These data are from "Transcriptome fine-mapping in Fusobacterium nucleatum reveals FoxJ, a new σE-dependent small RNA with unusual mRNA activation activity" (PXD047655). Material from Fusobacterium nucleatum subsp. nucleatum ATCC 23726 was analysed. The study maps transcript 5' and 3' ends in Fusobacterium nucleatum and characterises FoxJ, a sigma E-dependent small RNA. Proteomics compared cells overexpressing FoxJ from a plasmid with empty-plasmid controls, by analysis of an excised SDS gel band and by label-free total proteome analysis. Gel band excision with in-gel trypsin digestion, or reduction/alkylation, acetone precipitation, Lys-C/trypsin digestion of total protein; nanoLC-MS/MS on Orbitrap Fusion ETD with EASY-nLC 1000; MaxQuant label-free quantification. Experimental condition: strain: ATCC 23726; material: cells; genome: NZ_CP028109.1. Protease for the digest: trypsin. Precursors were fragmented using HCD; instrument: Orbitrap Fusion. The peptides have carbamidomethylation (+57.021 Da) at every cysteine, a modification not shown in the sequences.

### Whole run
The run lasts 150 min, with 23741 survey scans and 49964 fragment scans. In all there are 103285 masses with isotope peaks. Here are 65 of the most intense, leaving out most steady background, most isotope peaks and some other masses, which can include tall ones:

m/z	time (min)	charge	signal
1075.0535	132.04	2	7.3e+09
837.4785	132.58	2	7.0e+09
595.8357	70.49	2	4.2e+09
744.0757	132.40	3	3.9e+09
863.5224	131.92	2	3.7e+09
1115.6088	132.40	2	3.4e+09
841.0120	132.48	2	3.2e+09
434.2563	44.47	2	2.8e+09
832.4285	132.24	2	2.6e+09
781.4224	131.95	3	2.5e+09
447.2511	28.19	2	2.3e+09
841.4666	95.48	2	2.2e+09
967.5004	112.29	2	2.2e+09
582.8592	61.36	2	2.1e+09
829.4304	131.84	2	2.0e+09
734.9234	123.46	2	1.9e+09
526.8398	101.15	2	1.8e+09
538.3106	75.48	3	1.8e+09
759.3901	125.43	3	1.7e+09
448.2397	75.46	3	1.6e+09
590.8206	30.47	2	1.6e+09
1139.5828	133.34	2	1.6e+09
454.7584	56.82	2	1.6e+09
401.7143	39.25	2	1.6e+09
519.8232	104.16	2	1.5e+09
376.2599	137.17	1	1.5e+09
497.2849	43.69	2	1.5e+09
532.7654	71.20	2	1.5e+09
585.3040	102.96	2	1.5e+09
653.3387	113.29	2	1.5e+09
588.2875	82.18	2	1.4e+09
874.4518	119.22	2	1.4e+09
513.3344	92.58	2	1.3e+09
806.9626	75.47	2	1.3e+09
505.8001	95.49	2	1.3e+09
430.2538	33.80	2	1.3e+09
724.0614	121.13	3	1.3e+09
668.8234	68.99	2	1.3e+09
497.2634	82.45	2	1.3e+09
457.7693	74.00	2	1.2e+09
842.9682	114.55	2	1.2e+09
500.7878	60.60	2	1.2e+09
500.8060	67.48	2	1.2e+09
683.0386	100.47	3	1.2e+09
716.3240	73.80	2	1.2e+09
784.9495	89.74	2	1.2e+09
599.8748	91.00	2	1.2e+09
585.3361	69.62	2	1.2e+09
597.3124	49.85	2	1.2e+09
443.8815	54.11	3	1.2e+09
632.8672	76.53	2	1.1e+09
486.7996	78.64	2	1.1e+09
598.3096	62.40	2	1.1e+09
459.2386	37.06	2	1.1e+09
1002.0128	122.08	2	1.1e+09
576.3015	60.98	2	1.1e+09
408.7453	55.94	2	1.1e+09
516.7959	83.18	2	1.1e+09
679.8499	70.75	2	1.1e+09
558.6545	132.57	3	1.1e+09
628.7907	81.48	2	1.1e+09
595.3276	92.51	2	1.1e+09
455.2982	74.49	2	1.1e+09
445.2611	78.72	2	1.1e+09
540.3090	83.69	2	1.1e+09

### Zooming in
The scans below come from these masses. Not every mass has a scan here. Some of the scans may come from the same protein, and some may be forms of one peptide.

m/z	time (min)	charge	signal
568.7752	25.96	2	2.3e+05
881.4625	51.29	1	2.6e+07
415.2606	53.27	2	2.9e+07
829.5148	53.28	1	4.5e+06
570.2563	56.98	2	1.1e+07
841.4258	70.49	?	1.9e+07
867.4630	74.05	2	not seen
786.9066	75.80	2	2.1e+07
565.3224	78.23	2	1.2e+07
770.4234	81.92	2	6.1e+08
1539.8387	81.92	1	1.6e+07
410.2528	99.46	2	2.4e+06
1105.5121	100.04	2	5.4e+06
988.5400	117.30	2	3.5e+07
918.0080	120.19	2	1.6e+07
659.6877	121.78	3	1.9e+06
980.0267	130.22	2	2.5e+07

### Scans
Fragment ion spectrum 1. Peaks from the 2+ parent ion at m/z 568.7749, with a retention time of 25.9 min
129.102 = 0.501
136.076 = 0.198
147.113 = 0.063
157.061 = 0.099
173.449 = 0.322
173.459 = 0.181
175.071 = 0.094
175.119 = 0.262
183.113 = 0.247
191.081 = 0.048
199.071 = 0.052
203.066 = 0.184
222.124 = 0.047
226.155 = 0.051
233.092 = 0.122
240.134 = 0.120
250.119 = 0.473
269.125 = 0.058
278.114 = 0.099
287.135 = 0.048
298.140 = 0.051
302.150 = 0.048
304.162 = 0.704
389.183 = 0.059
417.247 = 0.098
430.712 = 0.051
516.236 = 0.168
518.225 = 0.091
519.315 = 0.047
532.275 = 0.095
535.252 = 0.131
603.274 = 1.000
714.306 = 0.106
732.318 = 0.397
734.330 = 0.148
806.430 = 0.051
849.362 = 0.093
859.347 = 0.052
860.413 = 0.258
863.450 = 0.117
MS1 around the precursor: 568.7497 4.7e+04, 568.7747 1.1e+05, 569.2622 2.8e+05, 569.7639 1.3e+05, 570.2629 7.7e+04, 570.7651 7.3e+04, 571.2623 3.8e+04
Match: no reliable match

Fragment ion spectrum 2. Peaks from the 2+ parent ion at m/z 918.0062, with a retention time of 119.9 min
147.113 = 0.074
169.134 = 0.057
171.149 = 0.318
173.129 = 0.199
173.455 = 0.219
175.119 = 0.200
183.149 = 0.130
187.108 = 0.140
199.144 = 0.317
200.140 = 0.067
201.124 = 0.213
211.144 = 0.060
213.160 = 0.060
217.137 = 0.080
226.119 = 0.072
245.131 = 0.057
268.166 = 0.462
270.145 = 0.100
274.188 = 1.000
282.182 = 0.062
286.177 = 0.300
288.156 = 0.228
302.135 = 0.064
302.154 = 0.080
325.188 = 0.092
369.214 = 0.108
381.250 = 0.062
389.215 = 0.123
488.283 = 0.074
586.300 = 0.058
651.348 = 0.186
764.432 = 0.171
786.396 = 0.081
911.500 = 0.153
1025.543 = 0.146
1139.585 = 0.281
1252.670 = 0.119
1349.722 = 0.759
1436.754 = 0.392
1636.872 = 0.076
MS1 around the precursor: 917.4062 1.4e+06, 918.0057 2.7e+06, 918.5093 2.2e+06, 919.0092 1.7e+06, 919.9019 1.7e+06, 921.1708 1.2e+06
Match: VVSISPLNNFLYVDVR [99%]
From: PSP1 C-terminal domain protein (yaaT, D5REE9)
Fragment ions: 171.149 a2, 173.129 internal SI-28, 175.119 y1, 183.149 internal PL-28, 187.108 internal VS, 199.144 b2, 201.124 internal SI, 211.144 internal PL, 268.166 b3-18, 270.145 internal SIS-18, 274.188 y2, 286.177 b3, 288.156 internal SIS, 325.188 internal PLN, 381.250 b4-18, 389.215 y3, 488.283 y4, 586.300 internal PLNNF, 651.348 y5, 764.432 y6, 911.500 y7, 1025.543 y8, 1139.585 y9, 1252.670 y10, 1349.722 y11, 1436.754 y12, 1636.872 y14

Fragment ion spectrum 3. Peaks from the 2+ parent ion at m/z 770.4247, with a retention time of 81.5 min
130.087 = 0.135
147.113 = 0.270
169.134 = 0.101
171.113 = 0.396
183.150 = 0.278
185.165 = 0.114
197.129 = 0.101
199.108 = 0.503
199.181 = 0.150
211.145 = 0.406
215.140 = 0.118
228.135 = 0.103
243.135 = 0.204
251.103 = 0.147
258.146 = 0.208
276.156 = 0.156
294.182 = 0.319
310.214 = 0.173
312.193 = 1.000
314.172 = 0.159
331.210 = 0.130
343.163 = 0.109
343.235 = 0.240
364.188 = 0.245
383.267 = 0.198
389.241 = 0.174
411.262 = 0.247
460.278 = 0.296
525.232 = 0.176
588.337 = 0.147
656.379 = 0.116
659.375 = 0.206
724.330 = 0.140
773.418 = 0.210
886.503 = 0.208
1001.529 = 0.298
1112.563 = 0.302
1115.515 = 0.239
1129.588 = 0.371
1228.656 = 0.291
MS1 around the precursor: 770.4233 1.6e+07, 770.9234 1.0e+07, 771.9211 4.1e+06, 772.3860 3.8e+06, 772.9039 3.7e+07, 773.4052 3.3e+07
Match: TPLVQDLNAQALEK [99%]
From: Bacterial extracellular solute-binding protein, family 7 (HMPREF0397_0438, D5RB53)
Fragment ions: 130.087 y1-17, 147.113 y1, 171.113 a2, 183.150 internal PL-28, 199.108 b2, 211.145 internal PL, 215.140 internal LE-28, 228.135 internal VQ, 243.135 internal LE, 258.146 y2-18, 276.156 y2, 294.182 b3-18, 310.214 internal PLV, 312.193 b3, 314.172 internal ALE, 343.163 internal VQD, 383.267 a4, 389.241 y3, 411.262 b4, 460.278 y4, 588.337 y5, 659.375 y6, 773.418 y7, 886.503 y8, 1001.529 y9, 1112.563 y10-17, 1129.588 y10, 1228.656 y11

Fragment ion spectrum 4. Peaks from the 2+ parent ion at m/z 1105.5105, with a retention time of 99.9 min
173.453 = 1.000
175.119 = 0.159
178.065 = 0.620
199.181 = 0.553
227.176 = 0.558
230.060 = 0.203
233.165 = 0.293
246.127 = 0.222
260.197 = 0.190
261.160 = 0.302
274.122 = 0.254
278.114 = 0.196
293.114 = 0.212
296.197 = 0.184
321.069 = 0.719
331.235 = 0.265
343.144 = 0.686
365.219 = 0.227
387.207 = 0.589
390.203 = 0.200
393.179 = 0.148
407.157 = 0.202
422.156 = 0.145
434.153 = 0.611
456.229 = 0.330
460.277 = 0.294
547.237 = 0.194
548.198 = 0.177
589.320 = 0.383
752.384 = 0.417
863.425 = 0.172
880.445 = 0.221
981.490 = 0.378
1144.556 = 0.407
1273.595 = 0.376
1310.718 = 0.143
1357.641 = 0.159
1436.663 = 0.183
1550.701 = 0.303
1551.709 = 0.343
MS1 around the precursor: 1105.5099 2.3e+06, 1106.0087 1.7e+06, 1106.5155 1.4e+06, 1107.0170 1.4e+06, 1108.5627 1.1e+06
Match: LLCCINYEYTQYEEALK [99%]
From: PSP1 C-terminal domain protein (yaaT, D5REE9)
Fragment ions: 199.181 a2, 227.176 b2, 246.127 internal LC-28, 260.197 y2, 274.122 internal LC, 278.114 internal NY, 293.114 internal YE, 321.069 internal CC, 331.235 y3, 387.207 b3, 393.179 internal YTQ, 407.157 internal NYE, 422.156 internal YEE, 434.153 internal LCC, 460.277 y4, 547.237 b4, 548.198 internal CCIN, 589.320 y5, 752.384 y6, 880.445 y7, 981.490 y8, 1144.556 y9, 1273.595 y10, 1436.663 y11, 1550.701 y12, 1551.709 y12 M+1

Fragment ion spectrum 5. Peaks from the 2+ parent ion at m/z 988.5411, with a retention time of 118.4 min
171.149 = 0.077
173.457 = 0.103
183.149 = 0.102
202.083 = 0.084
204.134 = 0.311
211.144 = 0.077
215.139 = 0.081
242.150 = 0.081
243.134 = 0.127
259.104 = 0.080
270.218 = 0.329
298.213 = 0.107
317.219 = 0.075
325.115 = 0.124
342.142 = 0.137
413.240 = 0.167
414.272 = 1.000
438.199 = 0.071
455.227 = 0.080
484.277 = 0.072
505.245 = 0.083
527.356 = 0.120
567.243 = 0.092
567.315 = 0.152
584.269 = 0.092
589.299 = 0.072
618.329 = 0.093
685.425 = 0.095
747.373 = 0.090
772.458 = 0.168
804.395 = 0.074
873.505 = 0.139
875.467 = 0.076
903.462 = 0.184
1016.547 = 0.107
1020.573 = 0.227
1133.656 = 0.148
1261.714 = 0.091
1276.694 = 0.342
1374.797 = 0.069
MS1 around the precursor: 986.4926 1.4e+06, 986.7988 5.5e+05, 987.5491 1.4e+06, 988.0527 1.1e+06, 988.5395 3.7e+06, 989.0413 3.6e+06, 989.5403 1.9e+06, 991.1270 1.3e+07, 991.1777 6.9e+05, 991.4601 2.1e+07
Match: SNGTLELQLFTSGTLPIGK [99%]
From: Bacterial extracellular solute-binding protein, family 7 (HMPREF0397_0438, D5RB53)
Fragment ions: 183.149 internal LP-28, 202.083 b2, 204.134 y2, 211.144 internal LP, 215.139 internal TL, 242.150 internal LQ, 243.134 internal LE, 259.104 b3, 317.219 y3, 342.142 b4-18, 414.272 y4, 455.227 b5-18, 484.277 internal LELQ, 527.356 y5, 584.269 b6-18, 685.425 y7, 772.458 y8, 873.505 y9, 1020.573 y10, 1133.656 y11, 1261.714 y12, 1374.797 y13

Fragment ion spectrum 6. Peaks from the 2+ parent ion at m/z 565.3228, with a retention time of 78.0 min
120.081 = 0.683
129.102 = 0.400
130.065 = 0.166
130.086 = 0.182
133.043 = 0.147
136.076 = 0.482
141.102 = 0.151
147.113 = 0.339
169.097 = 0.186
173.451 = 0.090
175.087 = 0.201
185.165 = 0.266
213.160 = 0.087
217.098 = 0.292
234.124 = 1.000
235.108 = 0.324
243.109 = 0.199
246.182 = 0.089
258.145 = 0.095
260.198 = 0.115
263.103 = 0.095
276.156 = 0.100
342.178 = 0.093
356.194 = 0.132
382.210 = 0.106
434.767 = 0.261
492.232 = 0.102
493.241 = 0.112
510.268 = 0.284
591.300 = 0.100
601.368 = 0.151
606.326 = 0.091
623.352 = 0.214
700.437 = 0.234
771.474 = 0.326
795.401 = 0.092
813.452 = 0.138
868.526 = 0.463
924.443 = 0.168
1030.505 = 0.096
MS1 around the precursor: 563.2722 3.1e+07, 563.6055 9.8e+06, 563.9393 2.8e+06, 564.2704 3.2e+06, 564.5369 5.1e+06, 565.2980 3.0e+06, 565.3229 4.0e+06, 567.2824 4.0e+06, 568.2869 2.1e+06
Match: NFPAVNQIVK [99%]
From: PSP1 C-terminal domain protein (yaaT, D5REE9)
Fragment ions: 120.081 imm F, 129.102 y1-18, 130.086 y1-17, 141.102 internal PA-28, 147.113 y1, 169.097 internal PA, 185.165 internal IV-28, 213.160 internal IV, 234.124 a2, 243.109 internal NQ, 246.182 y2, 342.178 internal VNQ, 356.194 internal NQI, 382.210 internal PAVN, 434.767 y8(2+), 510.268 internal PAVNQ, 601.368 y5, 623.352 internal PAVNQI, 700.437 y6, 771.474 y7, 868.526 y8

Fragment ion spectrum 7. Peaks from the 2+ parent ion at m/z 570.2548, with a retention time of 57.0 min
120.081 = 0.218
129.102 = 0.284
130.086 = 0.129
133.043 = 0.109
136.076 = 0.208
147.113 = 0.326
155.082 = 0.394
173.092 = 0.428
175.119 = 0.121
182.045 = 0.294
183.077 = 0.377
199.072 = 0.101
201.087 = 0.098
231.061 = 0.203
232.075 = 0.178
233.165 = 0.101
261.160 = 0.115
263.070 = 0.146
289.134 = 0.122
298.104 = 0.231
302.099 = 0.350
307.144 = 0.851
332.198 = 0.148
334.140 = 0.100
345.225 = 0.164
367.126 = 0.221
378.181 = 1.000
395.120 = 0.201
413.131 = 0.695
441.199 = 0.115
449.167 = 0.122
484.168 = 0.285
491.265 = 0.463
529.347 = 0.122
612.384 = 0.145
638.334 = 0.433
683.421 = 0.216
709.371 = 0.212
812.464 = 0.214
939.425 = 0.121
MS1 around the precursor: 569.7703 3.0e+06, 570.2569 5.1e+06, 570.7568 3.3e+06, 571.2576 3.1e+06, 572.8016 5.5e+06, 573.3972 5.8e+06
Match: EADDAFIACK [99%]
From: PSP1 C-terminal domain protein (yaaT, D5REE9)
Fragment ions: 120.081 imm F, 129.102 y1-18, 130.086 y1-17, 133.043 imm C(cam), 147.113 y1, 173.092 a2, 183.077 b2-18, 201.087 b2, 231.061 internal DD, 232.075 internal AC, 233.165 internal FI-28, 261.160 internal FI, 289.134 y2-18, 298.104 b3-18, 302.099 internal ADD, 307.144 y2, 332.198 internal AFI, 334.140 internal DAF, 378.181 y3, 413.131 b4-18, 449.167 internal DDAF, 484.168 b5-18, 491.265 y4, 638.334 y5, 709.371 y6, 939.425 y8

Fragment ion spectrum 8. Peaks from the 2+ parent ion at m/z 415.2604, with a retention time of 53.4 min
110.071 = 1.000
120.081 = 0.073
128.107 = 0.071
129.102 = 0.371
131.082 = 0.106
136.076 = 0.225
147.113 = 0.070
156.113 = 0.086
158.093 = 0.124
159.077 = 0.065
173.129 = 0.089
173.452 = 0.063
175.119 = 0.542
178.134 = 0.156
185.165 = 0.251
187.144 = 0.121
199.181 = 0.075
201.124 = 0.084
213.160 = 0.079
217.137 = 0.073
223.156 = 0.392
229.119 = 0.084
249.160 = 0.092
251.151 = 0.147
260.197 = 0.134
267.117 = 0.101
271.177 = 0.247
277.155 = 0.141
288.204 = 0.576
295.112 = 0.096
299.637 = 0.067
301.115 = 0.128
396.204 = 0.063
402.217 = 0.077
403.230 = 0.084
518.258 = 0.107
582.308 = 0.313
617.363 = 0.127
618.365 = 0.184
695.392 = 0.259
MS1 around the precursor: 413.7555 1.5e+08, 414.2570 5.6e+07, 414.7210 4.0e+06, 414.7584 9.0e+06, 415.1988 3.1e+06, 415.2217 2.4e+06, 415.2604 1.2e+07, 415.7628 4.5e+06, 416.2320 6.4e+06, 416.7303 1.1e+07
Match: VIVETIR [90%]
From: PSP1 C-terminal domain protein (yaaT, D5REE9)
Fragment ions: 158.093 y1-17, 175.119 y1, 185.165 a2, 213.160 b2, 271.177 y2-17, 288.204 y2, 617.363 y5

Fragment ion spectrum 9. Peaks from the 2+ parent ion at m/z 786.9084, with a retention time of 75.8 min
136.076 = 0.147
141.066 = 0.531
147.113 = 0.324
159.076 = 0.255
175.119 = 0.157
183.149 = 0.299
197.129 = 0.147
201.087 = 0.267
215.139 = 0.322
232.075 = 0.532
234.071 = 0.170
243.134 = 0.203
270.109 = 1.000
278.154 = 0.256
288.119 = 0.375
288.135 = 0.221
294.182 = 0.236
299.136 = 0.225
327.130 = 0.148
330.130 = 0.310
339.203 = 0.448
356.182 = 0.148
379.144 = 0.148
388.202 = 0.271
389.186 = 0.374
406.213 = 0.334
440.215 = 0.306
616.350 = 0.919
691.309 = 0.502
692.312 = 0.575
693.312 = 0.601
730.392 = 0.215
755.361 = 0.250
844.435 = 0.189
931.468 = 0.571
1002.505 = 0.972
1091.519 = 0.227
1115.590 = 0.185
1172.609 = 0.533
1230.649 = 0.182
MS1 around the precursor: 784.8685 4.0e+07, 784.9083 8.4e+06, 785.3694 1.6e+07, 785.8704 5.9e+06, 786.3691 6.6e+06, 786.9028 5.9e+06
Match: GTELGIASNNPIQMK [99%]
From: PSP1 C-terminal domain protein (yaaT, D5REE9)
Fragment ions: 141.066 b2-18, 147.113 y1, 159.076 b2, 215.139 internal EL-28, 243.134 internal EL, 270.109 b3-18, 278.154 y2, 288.119 b3, 339.203 internal PIQ, 388.202 y3-18, 389.186 y3-17, 406.213 y3, 440.215 b5-18, 616.350 y5, 730.392 y6, 844.435 y7, 931.468 y8, 1002.505 y9, 1115.590 y10, 1172.609 y11

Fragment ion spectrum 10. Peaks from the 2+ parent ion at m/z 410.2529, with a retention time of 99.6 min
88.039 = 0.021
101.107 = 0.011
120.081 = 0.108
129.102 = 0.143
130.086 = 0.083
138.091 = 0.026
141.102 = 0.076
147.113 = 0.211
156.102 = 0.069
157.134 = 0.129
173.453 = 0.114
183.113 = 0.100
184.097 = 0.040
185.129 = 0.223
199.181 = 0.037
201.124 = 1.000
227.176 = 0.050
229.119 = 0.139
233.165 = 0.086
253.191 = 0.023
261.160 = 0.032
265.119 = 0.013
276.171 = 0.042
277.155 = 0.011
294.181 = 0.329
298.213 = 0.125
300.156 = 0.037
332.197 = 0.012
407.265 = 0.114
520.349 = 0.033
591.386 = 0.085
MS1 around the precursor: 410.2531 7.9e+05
Match: DLAILFK [90%]
From: PSP1 C-terminal domain protein (yaaT, D5REE9)
Fragment ions: 88.039 a1, 101.107 imm K, 120.081 imm F, 129.102 y1-18, 130.086 y1-17, 147.113 y1, 157.134 internal LA-28, 185.129 internal LA, 199.181 internal IL-28, 201.124 a2, 227.176 internal IL, 229.119 b2, 233.165 internal LF-28, 261.160 internal LF, 276.171 y2-18, 277.155 y2-17, 294.181 y2, 298.213 internal LAI, 300.156 b3, 407.265 y3, 520.349 y4, 591.386 y5

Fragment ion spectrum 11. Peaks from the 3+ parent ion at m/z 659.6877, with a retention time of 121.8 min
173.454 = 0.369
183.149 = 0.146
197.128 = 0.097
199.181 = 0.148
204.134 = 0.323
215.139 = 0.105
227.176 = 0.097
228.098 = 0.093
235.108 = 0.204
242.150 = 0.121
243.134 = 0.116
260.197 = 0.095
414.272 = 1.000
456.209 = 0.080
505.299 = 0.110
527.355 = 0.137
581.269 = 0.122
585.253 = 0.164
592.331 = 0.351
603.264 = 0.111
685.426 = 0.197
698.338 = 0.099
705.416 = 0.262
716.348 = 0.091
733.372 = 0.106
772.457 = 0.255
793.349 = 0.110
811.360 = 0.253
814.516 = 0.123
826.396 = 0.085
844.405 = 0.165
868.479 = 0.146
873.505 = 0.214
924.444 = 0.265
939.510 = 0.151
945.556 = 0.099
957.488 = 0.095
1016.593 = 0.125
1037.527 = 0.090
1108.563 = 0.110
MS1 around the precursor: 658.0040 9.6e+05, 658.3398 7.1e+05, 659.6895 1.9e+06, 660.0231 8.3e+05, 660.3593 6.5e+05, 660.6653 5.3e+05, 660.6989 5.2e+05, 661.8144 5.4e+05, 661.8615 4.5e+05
Against scan 5, the neutral mass is about 0.97 Da heavier. The peaks in common include scan 5's y2, y4, y5, y7, y8 and y9.
Match: SN(+0.98)GTLELQLFTSGTLPIGK [95%]
From: Bacterial extracellular solute-binding protein, family 7 (HMPREF0397_0438, D5RB53)
Fragment ions: 197.128 internal TL-18, 204.134 y2, 215.139 internal TL, 242.150 internal LQ, 243.134 internal LE, 414.272 y4, 456.209 b5-18, 527.355 y5, 585.253 b6-18, 603.264 b6, 685.426 y7, 698.338 b7-18, 716.348 b7, 772.457 y8, 826.396 b8-18, 844.405 b8, 873.505 y9, 957.488 b9

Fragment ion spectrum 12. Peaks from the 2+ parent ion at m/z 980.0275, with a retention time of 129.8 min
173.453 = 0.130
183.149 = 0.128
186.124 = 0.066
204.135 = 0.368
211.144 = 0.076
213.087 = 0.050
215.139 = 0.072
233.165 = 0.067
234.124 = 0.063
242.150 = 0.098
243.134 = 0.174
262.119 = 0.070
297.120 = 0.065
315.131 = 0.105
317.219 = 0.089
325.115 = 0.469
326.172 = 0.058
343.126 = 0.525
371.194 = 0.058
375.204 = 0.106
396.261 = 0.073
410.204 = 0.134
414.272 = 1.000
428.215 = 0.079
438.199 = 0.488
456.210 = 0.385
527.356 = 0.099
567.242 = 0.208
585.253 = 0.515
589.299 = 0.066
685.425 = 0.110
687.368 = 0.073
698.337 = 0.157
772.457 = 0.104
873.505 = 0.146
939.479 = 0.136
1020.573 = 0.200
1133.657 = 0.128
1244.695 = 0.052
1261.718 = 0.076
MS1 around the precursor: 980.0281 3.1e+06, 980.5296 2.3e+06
Relative to scan 5, the neutral mass is about 17.03 Da lighter. Shared peaks include that scan's y4, y5, y7, y8, y9, y10, y11 and y12.
Match: SN(-17.03)GTLELQLFTSGTLPIGK [70%]
From: Bacterial extracellular solute-binding protein, family 7 (HMPREF0397_0438, D5RB53), if the peptide is right
Fragment ions: 183.149 internal LP-28, 186.124 y2-18, 204.135 y2, 211.144 internal LP, 215.139 internal TL, 242.150 internal LQ, 243.134 internal LE, 315.131 a4, 317.219 y3, 325.115 b4-18, 343.126 b4, 371.194 internal ELQ, 396.261 y4-18, 414.272 y4, 428.215 a5, 438.199 b5-18, 456.210 b5, 527.356 y5, 567.242 b6-18, 585.253 b6, 685.425 y7, 698.337 b7, 772.457 y8, 873.505 y9, 939.479 b9, 1020.573 y10, 1133.657 y11, 1244.695 y12-17, 1261.718 y12

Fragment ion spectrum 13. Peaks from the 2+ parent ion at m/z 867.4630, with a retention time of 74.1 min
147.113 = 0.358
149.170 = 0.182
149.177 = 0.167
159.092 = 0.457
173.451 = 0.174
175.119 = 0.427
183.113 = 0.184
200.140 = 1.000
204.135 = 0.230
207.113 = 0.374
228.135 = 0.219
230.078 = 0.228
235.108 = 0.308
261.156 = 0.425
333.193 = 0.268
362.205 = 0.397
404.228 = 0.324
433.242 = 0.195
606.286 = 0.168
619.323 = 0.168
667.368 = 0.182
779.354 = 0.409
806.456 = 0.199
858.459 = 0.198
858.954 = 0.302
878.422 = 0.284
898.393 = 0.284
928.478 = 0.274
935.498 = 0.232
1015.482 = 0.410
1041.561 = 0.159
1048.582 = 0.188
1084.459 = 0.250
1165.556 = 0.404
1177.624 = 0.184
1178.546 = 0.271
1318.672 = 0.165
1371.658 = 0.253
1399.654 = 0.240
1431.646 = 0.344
Match: LASEREIEIYNLQR [99%]
From: PSP1 C-terminal domain protein (yaaT, D5REE9)
Fragment ions: 175.119 y1, 667.368 y10(2+), 806.456 y6, 858.459 precursor-18(2+), 858.954 precursor-17(2+), 928.478 b8, 935.498 y7, 1041.561 b9, 1048.582 y8, 1177.624 y9, 1318.672 b11

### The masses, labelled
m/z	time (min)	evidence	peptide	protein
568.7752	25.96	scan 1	unknown	-
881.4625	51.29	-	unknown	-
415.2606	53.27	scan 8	VIVETIR	yaaT
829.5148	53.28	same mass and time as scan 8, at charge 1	VIVETIR	yaaT
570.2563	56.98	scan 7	EADDAFIACK	yaaT
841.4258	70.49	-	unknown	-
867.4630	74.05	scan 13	LASEREIEIYNLQR	yaaT
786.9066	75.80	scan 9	GTELGIASNNPIQMK	yaaT
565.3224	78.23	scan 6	NFPAVNQIVK	yaaT
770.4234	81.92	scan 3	TPLVQDLNAQALEK	Bacterial extracellular solute-binding protein, family 7 (D5RB53)
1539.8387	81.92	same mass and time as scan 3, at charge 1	TPLVQDLNAQALEK	Bacterial extracellular solute-binding protein, family 7 (D5RB53)
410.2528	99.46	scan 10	DLAILFK	yaaT
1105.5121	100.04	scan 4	LLCCINYEYTQYEEALK	yaaT
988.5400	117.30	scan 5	SNGTLELQLFTSGTLPIGK	Bacterial extracellular solute-binding protein, family 7 (D5RB53)
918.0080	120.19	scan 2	VVSISPLNNFLYVDVR	yaaT
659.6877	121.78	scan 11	SN(+0.98)GTLELQLFTSGTLPIGK	Bacterial extracellular solute-binding protein, family 7 (D5RB53)
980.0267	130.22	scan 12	SN(-17.03)GTLELQLFTSGTLPIGK (uncertain)	Bacterial extracellular solute-binding protein, family 7 (D5RB53), if the peptide is right

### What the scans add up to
- Scans 2, 4, 6, 7, 8, 9, 10 and 13: 8 peptides of PSP1 C-terminal domain protein (yaaT, D5REE9). These scans cover residues 54-75, 89-102, 104-113, 155-161, 224-250 and 258-273 of its 312 residues.
- Scans 3, 5 and 11: 2 peptides of Bacterial extracellular solute-binding protein, family 7 (HMPREF0397_0438, D5RB53). These scans cover residues 68-86 and 135-148 of its 347 residues. Scan 12 may belong here too.